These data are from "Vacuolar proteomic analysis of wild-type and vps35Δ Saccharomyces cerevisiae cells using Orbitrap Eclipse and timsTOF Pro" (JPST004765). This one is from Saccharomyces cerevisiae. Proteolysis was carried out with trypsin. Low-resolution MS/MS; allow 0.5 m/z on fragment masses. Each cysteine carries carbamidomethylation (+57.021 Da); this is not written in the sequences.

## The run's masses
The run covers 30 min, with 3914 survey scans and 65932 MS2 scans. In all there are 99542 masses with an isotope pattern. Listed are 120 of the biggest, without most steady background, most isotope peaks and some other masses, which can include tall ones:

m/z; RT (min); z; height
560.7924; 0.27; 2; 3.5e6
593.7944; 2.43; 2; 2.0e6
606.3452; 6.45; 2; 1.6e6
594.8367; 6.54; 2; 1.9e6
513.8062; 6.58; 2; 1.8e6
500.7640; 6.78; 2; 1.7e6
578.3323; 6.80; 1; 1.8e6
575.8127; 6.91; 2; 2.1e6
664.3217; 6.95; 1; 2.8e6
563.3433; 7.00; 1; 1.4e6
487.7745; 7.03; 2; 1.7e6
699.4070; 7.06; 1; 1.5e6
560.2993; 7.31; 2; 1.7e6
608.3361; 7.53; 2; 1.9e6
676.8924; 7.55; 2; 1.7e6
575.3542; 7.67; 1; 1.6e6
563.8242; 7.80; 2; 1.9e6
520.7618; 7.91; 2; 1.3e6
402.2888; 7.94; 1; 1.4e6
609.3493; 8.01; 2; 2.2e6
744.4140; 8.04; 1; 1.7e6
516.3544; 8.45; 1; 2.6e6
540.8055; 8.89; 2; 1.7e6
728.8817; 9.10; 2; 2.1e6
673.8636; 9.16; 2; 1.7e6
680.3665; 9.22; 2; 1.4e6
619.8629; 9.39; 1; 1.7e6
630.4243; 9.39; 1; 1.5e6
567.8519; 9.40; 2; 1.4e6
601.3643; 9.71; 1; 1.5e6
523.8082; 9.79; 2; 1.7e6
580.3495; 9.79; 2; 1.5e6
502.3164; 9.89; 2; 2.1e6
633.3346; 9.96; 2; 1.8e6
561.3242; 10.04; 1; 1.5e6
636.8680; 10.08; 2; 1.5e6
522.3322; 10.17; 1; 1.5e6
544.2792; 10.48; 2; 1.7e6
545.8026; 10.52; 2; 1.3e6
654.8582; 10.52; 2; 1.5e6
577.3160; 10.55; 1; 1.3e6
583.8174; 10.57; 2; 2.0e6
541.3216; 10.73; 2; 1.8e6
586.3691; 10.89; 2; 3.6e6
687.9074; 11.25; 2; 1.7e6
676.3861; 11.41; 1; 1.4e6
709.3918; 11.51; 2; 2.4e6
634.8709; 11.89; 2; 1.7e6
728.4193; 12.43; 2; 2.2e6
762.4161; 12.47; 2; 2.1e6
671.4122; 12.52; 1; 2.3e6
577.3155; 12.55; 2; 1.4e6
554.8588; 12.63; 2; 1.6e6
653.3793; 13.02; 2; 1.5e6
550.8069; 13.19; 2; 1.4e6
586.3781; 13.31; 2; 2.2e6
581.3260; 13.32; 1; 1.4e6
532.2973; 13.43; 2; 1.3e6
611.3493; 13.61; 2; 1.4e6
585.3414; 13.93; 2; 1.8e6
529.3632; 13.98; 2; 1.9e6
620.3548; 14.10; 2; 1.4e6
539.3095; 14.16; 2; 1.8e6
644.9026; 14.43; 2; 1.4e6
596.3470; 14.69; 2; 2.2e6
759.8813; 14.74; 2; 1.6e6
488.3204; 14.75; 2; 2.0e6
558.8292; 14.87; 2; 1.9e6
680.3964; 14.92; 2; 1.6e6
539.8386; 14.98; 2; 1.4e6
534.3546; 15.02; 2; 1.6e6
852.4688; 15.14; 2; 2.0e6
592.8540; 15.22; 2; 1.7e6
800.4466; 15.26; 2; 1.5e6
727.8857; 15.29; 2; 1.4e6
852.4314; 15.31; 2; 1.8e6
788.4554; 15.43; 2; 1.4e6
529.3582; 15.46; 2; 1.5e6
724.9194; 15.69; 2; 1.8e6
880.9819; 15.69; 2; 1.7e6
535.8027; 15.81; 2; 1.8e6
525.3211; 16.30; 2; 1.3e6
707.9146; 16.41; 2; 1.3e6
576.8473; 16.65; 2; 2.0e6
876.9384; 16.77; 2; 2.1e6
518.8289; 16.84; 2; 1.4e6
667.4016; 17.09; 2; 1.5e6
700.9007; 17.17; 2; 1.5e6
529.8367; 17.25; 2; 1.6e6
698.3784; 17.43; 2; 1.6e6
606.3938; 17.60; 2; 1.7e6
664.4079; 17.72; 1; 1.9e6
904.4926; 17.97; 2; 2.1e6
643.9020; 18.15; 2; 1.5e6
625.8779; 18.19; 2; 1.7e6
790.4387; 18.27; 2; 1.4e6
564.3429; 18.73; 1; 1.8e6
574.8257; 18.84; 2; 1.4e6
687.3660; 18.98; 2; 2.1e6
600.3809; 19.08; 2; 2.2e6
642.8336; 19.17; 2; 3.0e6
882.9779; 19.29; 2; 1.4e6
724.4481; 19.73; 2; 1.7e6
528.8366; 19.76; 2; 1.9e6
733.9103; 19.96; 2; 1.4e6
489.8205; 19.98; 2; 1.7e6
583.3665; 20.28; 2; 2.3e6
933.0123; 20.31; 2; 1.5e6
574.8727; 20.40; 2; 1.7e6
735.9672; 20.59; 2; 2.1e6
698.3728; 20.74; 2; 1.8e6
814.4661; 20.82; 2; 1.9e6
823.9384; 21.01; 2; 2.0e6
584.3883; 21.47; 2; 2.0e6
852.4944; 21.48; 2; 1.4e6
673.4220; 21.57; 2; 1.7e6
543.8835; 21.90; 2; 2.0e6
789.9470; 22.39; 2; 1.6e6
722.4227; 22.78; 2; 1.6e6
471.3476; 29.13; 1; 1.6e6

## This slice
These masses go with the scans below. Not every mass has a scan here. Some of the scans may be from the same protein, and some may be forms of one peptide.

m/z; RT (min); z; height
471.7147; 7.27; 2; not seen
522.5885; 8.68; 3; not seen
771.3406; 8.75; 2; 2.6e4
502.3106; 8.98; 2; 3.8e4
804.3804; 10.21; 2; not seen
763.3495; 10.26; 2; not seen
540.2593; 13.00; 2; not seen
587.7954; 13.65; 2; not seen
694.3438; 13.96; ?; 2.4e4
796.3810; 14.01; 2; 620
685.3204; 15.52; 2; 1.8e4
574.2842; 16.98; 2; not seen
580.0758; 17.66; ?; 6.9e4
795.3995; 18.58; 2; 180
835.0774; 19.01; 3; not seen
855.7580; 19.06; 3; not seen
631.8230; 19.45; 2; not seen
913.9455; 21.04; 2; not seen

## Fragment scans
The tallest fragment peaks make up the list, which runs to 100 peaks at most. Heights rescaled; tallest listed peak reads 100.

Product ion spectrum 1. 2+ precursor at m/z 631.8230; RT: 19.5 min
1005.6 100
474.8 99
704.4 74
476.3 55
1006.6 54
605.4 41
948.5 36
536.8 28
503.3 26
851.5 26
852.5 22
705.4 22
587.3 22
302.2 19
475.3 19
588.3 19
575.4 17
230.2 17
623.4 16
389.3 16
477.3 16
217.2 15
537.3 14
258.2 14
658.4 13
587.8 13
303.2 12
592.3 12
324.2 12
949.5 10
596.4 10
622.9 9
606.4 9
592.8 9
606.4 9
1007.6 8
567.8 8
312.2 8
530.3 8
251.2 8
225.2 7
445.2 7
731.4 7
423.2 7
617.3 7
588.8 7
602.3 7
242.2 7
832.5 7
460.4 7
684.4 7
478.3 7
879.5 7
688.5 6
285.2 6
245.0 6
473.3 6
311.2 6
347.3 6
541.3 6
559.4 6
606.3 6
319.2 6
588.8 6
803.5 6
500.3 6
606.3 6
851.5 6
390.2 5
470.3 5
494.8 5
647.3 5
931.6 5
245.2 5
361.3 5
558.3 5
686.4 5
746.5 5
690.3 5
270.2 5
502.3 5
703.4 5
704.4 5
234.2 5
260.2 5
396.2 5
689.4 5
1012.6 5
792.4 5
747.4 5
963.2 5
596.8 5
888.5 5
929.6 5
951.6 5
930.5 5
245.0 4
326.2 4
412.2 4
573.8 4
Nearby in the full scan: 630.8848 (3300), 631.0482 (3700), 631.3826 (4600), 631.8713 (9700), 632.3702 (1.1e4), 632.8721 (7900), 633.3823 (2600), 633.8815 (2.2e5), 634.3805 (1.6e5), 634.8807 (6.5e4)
Ions assigned: 260.2 (y2 +LK); 389.3 (y3 +E); 476.3 (y4 +S); 605.4 (y5 +E); 704.4 (y6 +V); 851.5 (y7 +F); 948.5 (y8 +P); 474.8 (y8++); 1005.6 (y9 +G); 503.3 (y9++); 596.4 (y10++ +W); 258.2 (b2 +AW); 412.2 (b4 +GP); 559.4 (b5 +F); 658.4 (b6 +V); 242.2 (y2-H2O); 686.4 (y6-H2O); 931.6 (y8-NH3); 541.3 (b5-H2O); 230.2 (a2); 587.3 (y5-H2O or y10-H2O++); 622.9 (prec-H2O++); 390.2 (y3 M+1); 477.3 (y4 M+1); 606.3 (y5 M+1); 705.4 (y6 M+1); 949.5 (y8 M+1); 1006.6 (y9 M+1)
Proposed peptide: AWGPFVESELK (99%)

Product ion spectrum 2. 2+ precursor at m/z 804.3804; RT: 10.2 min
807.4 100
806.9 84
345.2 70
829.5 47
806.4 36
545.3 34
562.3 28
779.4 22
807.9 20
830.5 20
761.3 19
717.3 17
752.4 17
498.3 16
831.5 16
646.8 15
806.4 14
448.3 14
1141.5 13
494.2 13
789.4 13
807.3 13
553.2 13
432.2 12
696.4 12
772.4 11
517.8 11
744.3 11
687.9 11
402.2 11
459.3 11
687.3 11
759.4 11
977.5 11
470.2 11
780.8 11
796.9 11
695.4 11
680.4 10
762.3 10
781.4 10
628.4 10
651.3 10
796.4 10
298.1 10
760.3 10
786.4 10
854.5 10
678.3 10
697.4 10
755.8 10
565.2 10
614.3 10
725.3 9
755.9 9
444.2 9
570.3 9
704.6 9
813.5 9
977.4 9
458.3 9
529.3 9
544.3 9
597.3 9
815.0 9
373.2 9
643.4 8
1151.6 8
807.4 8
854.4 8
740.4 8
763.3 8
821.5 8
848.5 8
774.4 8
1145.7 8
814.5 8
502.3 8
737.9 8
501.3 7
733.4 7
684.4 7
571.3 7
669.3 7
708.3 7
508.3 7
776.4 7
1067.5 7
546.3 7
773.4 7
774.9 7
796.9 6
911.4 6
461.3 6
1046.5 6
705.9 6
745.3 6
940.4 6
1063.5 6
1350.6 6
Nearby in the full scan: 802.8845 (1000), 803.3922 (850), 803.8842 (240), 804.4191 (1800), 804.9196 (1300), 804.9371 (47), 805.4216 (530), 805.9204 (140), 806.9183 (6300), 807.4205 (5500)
Ions assigned: 448.3 (y4); 562.3 (y5 +N); 829.5 (y8 +PGI); 1063.5 (y10 +SM(+15.99)); 696.4 (y13++ +QIS); 345.2 (b3 +TDQ); 458.3 (b4 +I); 545.3 (b5 +S); 779.4 (b7 +SM(+15.99)); 544.3 (y5-H2O); 614.3 (b6-H2O); 761.3 (b7-H2O); 848.5 (a8); 546.3 (b5 M+1); 830.5 (y8 M+1)
Proposed peptide: TDQISSM(+15.99)PGINEATK (99%)

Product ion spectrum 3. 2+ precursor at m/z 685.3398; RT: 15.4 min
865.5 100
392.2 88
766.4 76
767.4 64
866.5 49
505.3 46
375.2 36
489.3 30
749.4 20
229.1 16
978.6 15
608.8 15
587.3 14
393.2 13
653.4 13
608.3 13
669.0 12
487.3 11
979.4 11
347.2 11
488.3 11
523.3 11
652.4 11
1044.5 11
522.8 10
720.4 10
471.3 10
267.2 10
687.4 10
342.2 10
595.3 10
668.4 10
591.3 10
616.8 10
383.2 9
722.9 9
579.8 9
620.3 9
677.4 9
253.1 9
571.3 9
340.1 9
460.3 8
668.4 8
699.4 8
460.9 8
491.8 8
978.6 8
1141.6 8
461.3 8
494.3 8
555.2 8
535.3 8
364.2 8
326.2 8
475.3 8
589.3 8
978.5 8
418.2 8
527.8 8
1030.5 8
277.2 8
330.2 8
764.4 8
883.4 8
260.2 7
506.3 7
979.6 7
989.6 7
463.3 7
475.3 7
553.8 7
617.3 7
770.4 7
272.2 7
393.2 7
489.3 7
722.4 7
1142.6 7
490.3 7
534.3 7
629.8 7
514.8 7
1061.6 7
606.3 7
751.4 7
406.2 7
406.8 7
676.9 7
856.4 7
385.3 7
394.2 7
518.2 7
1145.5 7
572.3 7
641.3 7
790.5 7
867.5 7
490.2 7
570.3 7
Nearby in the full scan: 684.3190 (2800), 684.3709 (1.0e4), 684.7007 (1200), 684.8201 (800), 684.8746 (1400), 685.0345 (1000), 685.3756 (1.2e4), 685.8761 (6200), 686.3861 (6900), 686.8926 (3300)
Ions assigned: 260.2 (y2 +LK); 489.3 (y4 +ND); 652.4 (y5 +Y); 766.4 (y6 +N); 865.5 (y7 +V); 978.6 (y8 +L); 1141.6 (y9 +Y); 571.3 (y9++); 229.1 (b2 +NN); 392.2 (b3 +Y); 505.3 (b4 +L); 471.3 (y4-H2O); 749.4 (y6-NH3); 487.3 (b4-H2O); 587.3 (b5-NH3); 364.2 (a3); 375.2 (y3 or b3-NH3); 393.2 (b3 M+1); 490.2 (y4 M+1); 506.3 (b4 M+1); 866.5 (y7 M+1); 979.4 (y8 M+1); 1142.6 (y9 M+1)
Proposed peptide: NNYLVNYNDLK (99%)

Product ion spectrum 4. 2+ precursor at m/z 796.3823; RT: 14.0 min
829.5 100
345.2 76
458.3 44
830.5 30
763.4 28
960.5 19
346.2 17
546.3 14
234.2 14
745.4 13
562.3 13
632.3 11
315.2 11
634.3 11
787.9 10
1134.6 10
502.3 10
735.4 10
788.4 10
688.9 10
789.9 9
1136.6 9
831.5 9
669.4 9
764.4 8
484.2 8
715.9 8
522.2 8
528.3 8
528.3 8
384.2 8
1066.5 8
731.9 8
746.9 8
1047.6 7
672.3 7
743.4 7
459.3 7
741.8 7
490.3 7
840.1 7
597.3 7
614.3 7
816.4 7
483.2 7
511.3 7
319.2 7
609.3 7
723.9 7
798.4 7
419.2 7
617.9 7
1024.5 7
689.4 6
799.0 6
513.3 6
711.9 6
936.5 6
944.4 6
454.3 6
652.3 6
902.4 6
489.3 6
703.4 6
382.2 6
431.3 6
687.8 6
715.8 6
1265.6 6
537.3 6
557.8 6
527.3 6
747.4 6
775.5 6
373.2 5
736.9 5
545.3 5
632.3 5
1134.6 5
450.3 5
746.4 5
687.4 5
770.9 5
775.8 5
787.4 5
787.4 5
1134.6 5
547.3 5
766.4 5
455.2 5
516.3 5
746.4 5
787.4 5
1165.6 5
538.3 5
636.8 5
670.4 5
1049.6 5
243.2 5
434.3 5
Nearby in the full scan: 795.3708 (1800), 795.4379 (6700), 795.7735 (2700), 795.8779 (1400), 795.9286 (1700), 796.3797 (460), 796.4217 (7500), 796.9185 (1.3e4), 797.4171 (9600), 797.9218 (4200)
Against scan 2, this peptide measures about 16.00 Da lighter. Shared peaks include that scan's b3, b4, y5 and y8. Moved by the same mass: that scan's b7 to 763.4, y10 to 1047.6.
Ions assigned: 319.2 (y3 +ATK); 562.3 (y5 +NE); 829.5 (y8 +PGI); 960.5 (y9 +M); 1047.6 (y10 +S); 1134.6 (y11 +S); 345.2 (b3 +TDQ); 458.3 (b4 +I); 632.3 (b6 +SS); 763.4 (b7 +M); 431.3 (y4-NH3); 527.3 (b5-H2O); 528.3 (b5-NH3); 614.3 (b6-H2O); 745.4 (b7-H2O); 735.4 (a7); 459.3 (b4 M+1); 764.4 (b7 M+1); 830.5 (y8 M+1)
Proposed peptide: TDQISSMPGINEATK (99%)

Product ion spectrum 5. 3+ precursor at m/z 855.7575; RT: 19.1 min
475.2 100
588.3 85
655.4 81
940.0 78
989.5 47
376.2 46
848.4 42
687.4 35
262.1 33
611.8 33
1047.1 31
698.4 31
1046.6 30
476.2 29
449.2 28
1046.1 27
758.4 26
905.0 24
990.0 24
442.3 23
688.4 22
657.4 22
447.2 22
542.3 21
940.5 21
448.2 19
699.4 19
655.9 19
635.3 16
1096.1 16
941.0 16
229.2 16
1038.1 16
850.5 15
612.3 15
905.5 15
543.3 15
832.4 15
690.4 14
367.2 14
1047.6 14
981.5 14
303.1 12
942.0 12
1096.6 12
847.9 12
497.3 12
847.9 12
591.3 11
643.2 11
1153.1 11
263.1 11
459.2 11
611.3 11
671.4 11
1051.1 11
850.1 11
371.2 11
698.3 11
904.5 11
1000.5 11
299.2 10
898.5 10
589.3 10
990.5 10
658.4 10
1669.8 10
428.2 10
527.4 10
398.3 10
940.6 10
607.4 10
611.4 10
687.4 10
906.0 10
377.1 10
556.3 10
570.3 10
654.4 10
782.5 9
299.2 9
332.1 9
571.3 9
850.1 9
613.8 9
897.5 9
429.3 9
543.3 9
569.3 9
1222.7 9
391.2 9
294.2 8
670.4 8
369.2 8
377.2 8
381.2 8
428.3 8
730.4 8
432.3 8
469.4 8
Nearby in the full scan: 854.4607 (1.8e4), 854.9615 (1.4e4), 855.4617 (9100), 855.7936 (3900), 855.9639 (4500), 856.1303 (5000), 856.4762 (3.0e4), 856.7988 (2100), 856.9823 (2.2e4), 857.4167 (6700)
Ions assigned: 542.3 (y4); 698.4 (y6 +GV); 897.5 (y8 +AQ); 449.2 (y8++); 1222.7 (y11 +PDI); 611.8 (y11++); 655.4 (y12++ +S); 847.9 (y15++ +EQQ); 904.5 (y16++ +I); 940.0 (y17++ +A); 989.5 (y18++ +V); 1046.1 (y19++ +L); 262.1 (b2 +TC); 376.2 (b3 +N); 475.2 (b4 +V); 588.3 (b5 +L); 687.4 (b6 +V); 758.4 (b7 +A); 1000.5 (b9 +IE); 570.3 (b5-H2O); 670.4 (b6-NH3); 447.2 (a4); 730.4 (a7); 850.1 (prec-H2O+++); 377.1 (b3 M+1); 476.2 (b4 M+1); 589.3 (b5 M+1); 699.4 (y6 M+1)
Proposed peptide: TCNVLVAIEQQSPDIAQGVHEEK (99%)

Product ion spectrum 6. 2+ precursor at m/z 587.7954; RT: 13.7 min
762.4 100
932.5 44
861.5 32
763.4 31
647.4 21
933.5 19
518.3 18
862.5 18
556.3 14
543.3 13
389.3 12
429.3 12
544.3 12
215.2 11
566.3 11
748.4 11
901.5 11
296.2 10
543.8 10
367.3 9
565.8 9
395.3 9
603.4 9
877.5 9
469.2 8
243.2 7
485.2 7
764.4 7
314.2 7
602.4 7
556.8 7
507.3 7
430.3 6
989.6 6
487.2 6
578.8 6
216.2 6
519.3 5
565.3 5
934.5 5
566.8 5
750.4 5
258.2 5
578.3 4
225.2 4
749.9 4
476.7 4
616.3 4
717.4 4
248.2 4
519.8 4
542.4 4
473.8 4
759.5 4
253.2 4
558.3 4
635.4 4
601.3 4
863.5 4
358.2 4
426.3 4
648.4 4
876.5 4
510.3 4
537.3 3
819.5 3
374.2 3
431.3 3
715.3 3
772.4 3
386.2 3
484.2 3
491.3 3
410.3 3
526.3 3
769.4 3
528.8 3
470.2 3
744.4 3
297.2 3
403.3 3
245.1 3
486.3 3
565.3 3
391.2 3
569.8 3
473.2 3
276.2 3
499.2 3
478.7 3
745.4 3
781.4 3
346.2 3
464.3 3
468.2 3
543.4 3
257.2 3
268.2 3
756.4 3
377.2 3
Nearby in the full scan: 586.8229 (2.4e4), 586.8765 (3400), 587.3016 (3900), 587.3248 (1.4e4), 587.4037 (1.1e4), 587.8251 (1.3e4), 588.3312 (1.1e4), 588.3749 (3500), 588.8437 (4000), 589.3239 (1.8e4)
Ions assigned: 276.2 (y2 +EK); 389.3 (y3 +L); 518.3 (y4 +E); 647.4 (y5 +E); 762.4 (y6 +D); 861.5 (y7 +V); 932.5 (y8 +A); 243.2 (b2 +EL); 314.2 (b3 +A); 258.2 (y2-H2O); 744.4 (y6-H2O); 225.2 (b2-H2O); 296.2 (b3-H2O); 395.3 (b4-H2O); 510.3 (b5-H2O); 215.2 (a2); 519.3 (y4 M+1); 648.4 (y5 M+1); 763.4 (y6 M+1); 862.5 (y7 M+1); 933.5 (y8 M+1)
Proposed peptide: ELAVDEELEK (99%)

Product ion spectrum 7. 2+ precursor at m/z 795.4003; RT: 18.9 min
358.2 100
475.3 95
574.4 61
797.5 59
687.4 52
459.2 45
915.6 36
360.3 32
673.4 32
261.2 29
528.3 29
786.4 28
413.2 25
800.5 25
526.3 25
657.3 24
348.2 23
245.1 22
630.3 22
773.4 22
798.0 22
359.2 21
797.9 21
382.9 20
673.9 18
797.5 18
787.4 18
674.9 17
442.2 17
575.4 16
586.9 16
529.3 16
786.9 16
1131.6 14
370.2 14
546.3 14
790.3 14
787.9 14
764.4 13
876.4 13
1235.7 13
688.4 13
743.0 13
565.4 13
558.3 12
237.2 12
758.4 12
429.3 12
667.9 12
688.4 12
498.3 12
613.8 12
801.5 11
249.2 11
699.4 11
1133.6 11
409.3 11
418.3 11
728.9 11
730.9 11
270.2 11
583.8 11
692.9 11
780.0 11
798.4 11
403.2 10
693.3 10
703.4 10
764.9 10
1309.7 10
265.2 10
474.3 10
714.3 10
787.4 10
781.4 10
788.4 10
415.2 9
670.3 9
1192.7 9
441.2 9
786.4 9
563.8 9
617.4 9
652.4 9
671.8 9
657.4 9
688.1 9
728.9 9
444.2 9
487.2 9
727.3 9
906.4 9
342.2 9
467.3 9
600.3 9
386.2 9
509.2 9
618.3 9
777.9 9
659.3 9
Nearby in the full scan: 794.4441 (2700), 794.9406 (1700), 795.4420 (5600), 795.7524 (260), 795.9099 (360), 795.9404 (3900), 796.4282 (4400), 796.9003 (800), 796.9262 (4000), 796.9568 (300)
Ions assigned: 261.2 (y2 +NK); 360.3 (y3 +V); 475.3 (y4 +D); 574.4 (y5 +V); 687.4 (y6 +L); 800.5 (y7 +L); 915.6 (y8 +D); 1131.6 (y10 +SE); 673.4 (y12++ +LT); 245.1 (b2 +DE); 358.2 (b3 +L); 459.2 (b4 +T); 546.3 (b5 +S); 790.3 (b7 +ED); 342.2 (y3-H2O); 441.2 (b4-H2O); 528.3 (b5-H2O); 657.3 (b6-H2O); 786.4 (prec-H2O++); 359.2 (b3 M+1); 575.4 (y5 M+1); 801.5 (y7 M+1)
Proposed peptide: DELTSEDLLVDVNK (99%)

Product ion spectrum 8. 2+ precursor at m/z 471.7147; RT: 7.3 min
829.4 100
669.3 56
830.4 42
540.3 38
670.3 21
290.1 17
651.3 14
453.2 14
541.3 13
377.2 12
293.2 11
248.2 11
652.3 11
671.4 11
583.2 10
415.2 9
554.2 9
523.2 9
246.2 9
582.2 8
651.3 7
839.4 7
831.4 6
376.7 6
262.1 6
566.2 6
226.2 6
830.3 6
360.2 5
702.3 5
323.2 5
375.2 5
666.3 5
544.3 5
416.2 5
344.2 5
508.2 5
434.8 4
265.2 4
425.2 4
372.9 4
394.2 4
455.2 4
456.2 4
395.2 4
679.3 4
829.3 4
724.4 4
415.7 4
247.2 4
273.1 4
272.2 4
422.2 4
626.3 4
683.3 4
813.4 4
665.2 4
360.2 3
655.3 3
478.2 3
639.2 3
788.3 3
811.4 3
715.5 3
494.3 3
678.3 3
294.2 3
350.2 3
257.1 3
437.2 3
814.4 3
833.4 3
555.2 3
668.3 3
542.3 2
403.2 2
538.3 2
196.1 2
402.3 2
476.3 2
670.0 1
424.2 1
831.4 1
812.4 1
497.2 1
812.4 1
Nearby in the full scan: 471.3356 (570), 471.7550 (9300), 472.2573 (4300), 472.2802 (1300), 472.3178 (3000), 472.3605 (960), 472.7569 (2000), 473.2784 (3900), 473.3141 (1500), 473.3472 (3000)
Ions assigned: 248.2 (y2 +TK); 377.2 (y3 +E); 540.3 (y4 +Y); 669.3 (y5 +E); 829.4 (y6 +C); 415.2 (y6++); 403.2 (b3 +ICE); 566.2 (b4 +Y); 360.2 (y3-NH3); 523.2 (y4-NH3); 651.3 (y5-H2O); 811.4 (y6-H2O); 246.2 (a2); 375.2 (a3); 541.3 (y4 M+1); 830.3 (y6 M+1)
Proposed peptide: ICEYETK (99%)

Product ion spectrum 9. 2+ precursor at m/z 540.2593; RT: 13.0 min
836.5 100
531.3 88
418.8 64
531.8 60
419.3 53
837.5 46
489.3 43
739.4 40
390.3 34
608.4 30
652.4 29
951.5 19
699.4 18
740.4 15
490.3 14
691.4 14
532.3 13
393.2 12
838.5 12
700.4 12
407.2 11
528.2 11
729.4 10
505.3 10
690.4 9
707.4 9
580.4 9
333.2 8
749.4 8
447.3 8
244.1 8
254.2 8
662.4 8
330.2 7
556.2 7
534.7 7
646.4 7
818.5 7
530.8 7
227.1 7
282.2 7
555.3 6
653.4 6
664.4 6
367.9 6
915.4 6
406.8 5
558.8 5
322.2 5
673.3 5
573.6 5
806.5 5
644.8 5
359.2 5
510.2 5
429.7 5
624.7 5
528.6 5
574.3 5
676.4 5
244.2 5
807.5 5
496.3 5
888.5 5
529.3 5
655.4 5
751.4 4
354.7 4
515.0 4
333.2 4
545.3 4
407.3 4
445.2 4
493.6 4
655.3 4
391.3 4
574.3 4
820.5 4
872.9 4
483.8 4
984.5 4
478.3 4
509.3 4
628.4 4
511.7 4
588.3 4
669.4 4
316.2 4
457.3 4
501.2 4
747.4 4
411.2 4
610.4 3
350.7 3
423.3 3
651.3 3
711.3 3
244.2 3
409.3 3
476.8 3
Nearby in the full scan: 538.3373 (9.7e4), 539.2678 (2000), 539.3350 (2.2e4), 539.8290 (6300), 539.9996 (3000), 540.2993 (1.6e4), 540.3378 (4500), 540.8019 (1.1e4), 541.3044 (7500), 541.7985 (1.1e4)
Ions assigned: 333.2 (y2 +WK); 390.3 (y3 +G); 489.3 (y4 +V); 652.4 (y5 +Y); 739.4 (y6 +S); 836.5 (y7 +P); 418.8 (y7++); 951.5 (y8 +D); 244.1 (b2 +QD); 690.4 (b6); 747.4 (b7 +G); 316.2 (y2-NH3); 818.5 (y7-H2O); 227.1 (b2-NH3); 411.2 (b4-NH3); 574.3 (b5-NH3); 673.3 (b6-NH3); 729.4 (b7-H2O); 915.4 (b8-H2O); 531.3 (prec-H2O++); 391.3 (y3 M+1); 490.3 (y4 M+1); 653.4 (y5 M+1); 740.4 (y6 M+1); 837.5 (y7 M+1)
Proposed peptide: QDPSYVGWK (99%)

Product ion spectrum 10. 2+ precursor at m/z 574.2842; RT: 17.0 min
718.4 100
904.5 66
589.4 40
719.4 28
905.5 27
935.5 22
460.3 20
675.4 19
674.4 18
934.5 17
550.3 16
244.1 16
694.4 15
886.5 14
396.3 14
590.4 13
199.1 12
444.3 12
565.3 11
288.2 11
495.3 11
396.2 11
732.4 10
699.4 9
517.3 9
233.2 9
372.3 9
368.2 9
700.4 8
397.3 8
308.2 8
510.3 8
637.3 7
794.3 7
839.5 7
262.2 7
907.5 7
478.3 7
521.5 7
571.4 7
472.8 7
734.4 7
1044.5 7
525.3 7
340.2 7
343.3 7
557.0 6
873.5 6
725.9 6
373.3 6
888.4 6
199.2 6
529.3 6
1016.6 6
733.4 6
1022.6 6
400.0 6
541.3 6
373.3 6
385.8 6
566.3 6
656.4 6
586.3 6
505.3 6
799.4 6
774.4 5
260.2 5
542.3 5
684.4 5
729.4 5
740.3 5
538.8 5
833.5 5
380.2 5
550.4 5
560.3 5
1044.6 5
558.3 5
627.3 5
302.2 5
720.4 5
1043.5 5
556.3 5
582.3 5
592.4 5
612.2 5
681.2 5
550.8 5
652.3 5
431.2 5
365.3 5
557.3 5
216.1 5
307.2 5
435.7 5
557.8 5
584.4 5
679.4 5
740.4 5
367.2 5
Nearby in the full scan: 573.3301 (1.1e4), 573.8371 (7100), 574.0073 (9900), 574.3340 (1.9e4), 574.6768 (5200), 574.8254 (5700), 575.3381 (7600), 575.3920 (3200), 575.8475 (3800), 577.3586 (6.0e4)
Ions assigned: 260.2 (y2 +LK); 373.3 (y3 +L); 460.3 (y4 +S); 589.4 (y5 +E); 718.4 (y6 +E); 904.5 (y7 +W); 517.3 (y8++ +E); 244.1 (b2 +NE); 888.4 (b7); 571.4 (y5-H2O); 886.5 (y7-H2O); 541.3 (b4-H2O); 216.1 (a2); 565.3 (prec-H2O++); 590.4 (y5 M+1); 719.4 (y6 M+1); 905.5 (y7 M+1)
Proposed peptide: NEWEESLLK (99%)

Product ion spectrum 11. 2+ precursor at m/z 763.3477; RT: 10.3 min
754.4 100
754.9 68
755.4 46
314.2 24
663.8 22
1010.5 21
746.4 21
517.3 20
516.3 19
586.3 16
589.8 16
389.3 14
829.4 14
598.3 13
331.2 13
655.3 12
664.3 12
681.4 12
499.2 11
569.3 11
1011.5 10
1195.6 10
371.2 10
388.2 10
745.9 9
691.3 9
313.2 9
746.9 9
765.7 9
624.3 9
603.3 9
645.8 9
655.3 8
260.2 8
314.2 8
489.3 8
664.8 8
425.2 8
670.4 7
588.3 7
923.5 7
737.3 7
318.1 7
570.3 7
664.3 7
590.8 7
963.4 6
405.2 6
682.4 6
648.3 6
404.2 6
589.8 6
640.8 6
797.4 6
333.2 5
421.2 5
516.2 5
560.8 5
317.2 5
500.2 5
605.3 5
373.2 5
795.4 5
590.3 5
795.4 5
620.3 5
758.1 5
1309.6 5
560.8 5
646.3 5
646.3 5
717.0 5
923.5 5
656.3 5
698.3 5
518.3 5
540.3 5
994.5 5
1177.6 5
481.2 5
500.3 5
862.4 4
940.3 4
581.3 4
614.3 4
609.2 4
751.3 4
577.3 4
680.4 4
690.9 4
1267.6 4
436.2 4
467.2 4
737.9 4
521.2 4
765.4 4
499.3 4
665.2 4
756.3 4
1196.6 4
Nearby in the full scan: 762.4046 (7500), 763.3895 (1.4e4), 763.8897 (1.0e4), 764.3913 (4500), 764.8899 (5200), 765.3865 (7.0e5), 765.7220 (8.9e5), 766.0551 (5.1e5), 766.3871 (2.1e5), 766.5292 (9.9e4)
Ions assigned: 260.2 (y2 +LK); 389.3 (y3 +E); 517.3 (y4 +Q); 680.4 (y5 +Y); 795.4 (y6 +D); 923.5 (y7 +Q); 1010.5 (y8 +S); 1195.6 (y10 +GQ); 598.3 (y10++); 663.8 (y11++ +M); 331.2 (b3 +QAM); 388.2 (b4 +G); 516.3 (b5 +Q); 603.3 (b6 +S); 1177.6 (y10-H2O); 1309.6 (y11-NH3); 313.2 (b3-H2O); 314.2 (b3-NH3); 371.2 (b4-NH3); 499.2 (b5-NH3); 586.3 (b6-NH3); 829.4 (b8-NH3); 754.4 (prec-H2O++); 518.3 (y4 M+1); 1011.5 (y8 M+1); 1196.6 (y10 M+1)
Proposed peptide: QAMGQSQDYQELK (99%)

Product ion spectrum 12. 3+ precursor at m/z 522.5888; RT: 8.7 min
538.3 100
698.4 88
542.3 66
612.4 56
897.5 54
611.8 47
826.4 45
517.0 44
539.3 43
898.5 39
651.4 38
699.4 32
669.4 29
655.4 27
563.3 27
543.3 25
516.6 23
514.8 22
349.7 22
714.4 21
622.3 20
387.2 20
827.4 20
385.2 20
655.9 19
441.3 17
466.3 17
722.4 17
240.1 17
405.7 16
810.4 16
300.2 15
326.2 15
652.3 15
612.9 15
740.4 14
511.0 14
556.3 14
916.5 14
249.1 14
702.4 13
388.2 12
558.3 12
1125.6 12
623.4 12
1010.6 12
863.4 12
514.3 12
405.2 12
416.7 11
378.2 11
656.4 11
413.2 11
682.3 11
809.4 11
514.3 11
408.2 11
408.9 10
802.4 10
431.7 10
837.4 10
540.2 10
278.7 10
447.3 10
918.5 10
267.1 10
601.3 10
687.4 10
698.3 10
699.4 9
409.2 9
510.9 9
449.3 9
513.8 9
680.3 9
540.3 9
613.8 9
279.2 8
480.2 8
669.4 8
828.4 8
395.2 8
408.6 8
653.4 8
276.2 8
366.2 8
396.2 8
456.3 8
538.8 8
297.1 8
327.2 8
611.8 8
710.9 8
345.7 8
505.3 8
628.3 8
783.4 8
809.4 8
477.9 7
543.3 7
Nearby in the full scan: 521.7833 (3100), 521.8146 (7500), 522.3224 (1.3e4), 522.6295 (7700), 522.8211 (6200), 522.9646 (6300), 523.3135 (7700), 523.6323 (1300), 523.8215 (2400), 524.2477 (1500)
Relative to scan 5, the neutral mass is about 999.51 Da lighter. Recurring here: that scan's y4, y6, y8, y8++, y11++ and y12++.
Ions assigned: 276.2 (y2 +EK); 405.2 (y3 +E); 542.3 (y4 +H); 698.4 (y6 +GV); 826.4 (y7 +Q); 897.5 (y8 +A); 449.3 (y8++); 1010.6 (y9 +I); 1125.6 (y10 +D); 563.3 (y10++); 611.8 (y11++ +P); 655.4 (y12++ +S); 441.3 (b4); 556.3 (b5 +D); 669.4 (b6 +I); 740.4 (b7 +A); 387.2 (y3-H2O); 680.3 (y6-H2O); 809.4 (y7-NH3); 240.1 (b2-NH3); 326.2 (b3-H2O); 538.3 (b5-H2O); 651.4 (b6-H2O); 722.4 (b7-H2O); 517.0 (prec-H2O+++); 543.3 (y4 M+1); 699.4 (y6 M+1); 827.4 (y7 M+1); 898.5 (y8 M+1)
Proposed peptide: QQSPDIAQGVHEEK (99%)

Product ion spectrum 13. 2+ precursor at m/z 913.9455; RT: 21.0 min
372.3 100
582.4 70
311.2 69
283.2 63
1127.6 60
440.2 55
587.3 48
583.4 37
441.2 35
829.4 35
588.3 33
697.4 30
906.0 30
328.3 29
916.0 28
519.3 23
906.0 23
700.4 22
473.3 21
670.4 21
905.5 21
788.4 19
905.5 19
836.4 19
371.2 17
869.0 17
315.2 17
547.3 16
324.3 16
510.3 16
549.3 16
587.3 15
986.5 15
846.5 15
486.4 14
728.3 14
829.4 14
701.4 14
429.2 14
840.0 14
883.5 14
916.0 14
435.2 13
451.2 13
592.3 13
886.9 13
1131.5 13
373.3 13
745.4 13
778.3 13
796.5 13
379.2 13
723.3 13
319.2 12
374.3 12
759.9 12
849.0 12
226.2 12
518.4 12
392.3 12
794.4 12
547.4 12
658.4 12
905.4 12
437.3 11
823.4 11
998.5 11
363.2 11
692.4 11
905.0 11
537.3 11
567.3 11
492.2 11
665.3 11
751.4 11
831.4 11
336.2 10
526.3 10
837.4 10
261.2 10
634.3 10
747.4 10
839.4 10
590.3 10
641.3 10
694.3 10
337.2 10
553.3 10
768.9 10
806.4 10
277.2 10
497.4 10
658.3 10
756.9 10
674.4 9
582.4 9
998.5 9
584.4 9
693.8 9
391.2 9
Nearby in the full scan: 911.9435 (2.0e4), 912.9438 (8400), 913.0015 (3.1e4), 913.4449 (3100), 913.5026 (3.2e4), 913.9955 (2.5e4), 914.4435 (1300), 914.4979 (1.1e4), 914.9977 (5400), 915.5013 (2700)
Ions assigned: 372.3 (y3 +PQK); 582.4 (y5 +PL); 697.4 (y6 +D); 796.5 (y7 +V); 883.5 (y8 +S); 998.5 (y9 +D); 1127.6 (y10 +E); 311.2 (b2 +FY); 440.2 (b3 +E); 587.3 (b4 +F); 700.4 (b5 +I); 829.4 (b6 +E); 283.2 (a2); 905.0 (prec-H2O++); 373.3 (y3 M+1)
Proposed peptide: FYEFIEDSVDPLPQK (99%)

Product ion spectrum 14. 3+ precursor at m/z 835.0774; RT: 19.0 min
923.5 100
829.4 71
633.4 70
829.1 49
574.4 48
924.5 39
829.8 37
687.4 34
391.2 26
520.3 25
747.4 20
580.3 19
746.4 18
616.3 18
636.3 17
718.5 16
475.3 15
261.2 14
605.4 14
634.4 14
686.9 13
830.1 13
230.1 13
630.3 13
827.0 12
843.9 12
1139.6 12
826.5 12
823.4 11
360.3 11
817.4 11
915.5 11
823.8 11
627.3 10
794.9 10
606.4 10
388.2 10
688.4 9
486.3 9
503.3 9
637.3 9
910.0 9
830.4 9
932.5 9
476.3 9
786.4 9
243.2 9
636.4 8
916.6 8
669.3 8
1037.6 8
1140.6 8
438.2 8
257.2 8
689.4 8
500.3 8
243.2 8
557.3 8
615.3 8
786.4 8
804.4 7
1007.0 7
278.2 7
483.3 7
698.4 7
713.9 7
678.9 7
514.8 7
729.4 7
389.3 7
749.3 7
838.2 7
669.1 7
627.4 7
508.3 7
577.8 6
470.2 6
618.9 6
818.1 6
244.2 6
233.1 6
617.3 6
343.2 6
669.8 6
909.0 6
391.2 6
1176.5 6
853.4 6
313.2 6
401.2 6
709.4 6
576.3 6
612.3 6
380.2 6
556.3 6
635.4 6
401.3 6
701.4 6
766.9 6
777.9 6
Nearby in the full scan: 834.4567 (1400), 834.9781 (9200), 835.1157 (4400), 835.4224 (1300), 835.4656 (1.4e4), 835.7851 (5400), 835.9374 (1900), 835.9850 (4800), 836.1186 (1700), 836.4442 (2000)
Against scan 7, this peptide measures about 913.42 Da heavier. Recurring here: that scan's y2, y3, y4, y5, y6 and y8.
Ions assigned: 261.2 (y2 +NK); 360.3 (y3 +V); 475.3 (y4 +D); 574.4 (y5 +V); 687.4 (y6 +L); 915.5 (y8 +DL); 786.4 (b7); 636.3 (b11++); 686.9 (b12++ +T); 794.9 (b14++ +SE); 909.0 (b16++ +DL); 243.2 (y2-H2O); 343.2 (y3-NH3); 556.3 (y5-H2O); 669.3 (y6-H2O); 627.3 (b11-H2O++); 257.2 (a3); 829.4 (prec-H2O+++); 688.4 (y6 M+1)
Proposed peptide: QVGGWEEKDELTSEDLLVDVNK (99%)

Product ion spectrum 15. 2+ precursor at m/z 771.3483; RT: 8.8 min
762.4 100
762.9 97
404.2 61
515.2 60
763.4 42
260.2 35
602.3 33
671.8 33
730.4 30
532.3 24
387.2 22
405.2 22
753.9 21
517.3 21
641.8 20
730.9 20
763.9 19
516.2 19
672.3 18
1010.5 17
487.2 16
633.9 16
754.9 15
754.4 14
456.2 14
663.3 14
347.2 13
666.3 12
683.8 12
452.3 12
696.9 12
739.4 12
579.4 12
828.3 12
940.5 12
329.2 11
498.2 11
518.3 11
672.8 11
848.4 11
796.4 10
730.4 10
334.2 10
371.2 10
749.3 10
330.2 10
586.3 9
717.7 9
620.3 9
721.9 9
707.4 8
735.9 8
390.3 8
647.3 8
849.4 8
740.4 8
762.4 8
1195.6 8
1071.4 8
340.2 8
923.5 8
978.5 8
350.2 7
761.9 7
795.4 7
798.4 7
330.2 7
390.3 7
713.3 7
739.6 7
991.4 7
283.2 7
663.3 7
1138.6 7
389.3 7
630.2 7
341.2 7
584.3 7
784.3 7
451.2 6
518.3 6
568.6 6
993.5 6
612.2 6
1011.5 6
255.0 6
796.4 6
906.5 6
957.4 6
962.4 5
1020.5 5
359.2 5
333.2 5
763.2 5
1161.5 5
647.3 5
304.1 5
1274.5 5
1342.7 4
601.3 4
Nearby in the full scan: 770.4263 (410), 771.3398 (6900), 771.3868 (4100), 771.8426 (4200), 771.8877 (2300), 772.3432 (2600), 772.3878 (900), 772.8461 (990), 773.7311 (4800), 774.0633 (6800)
Compared with scan 11, the neutral mass is about 16.00 Da heavier. Shared peaks include that scan's y2, y3, y4, y6, y7, y8 and y10. Moved by the same mass, divided by the ion's charge: that scan's b3 to 347.2, b4 to 404.2, b5 to 532.3, y11++ to 671.8.
Ions assigned: 260.2 (y2 +LK); 389.3 (y3 +E); 517.3 (y4 +Q); 795.4 (y6 +DY); 923.5 (y7 +Q); 1010.5 (y8 +S); 1138.6 (y9 +Q); 1195.6 (y10 +G); 1342.7 (y11 +M(+15.99)); 671.8 (y11++); 707.4 (y12++ +A); 347.2 (b3 +QAM(+15.99)); 404.2 (b4 +G); 532.3 (b5 +Q); 371.2 (y3-H2O); 906.5 (y7-NH3); 993.5 (y8-NH3); 329.2 (b3-H2O); 387.2 (b4-NH3); 515.2 (b5-NH3); 601.3 (b6-H2O); 602.3 (b6-NH3); 730.4 (b7-NH3); 762.4 (prec-H2O++); 405.2 (b4 M+1); 516.2 (b5-NH3 M+1); 1011.5 (y8 M+1)
Proposed peptide: QAM(+15.99)GQSQDYQELK (99%)

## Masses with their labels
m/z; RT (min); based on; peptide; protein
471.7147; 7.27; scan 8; ICEYETK; BUL1
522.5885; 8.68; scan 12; QQSPDIAQGVHEEK; SAM1
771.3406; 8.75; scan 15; QAM(+15.99)GQSQDYQELK; NPL4
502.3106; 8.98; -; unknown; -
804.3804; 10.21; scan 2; TDQISSM(+15.99)PGINEATK; TCB2
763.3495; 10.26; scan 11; QAMGQSQDYQELK; NPL4
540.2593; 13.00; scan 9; QDPSYVGWK; TCB2
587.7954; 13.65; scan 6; ELAVDEELEK; NPL4
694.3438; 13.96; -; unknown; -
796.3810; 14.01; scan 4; TDQISSMPGINEATK; TCB2
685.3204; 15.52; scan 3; NNYLVNYNDLK; BUL1
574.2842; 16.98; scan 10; NEWEESLLK; NPL4
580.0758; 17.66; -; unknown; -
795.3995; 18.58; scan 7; DELTSEDLLVDVNK; TCB2
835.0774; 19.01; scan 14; QVGGWEEKDELTSEDLLVDVNK; TCB2
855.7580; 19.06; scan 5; TCNVLVAIEQQSPDIAQGVHEEK; SAM1
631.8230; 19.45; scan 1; AWGPFVESELK; BUL1
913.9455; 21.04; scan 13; FYEFIEDSVDPLPQK; MSS4

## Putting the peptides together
- Scans 1, 3 and 8: 3 peptides of Ubiquitin ligase-binding protein BUL1 (BUL1, P48524). These scans cover residues 568-578, 600-610 and 780-786 of its 976 residues.
- Scans 2, 4, 7, 9 and 14: 4 peptides of Tricalbin-2 (TCB2, P48231). These scans cover residues 10-24 and 53-83 of its 1178 residues.
- Scans 5 and 12: 2 peptides of S-adenosylmethionine synthase 1 (SAM1, P10659). These scans cover residues 90-112 of its 382 residues.
- Scans 6, 10, 11 and 15: 3 peptides of Nuclear protein localization protein 4 (NPL4, P33755). These scans cover residues 115-124, 493-505 and 554-562 of its 580 residues.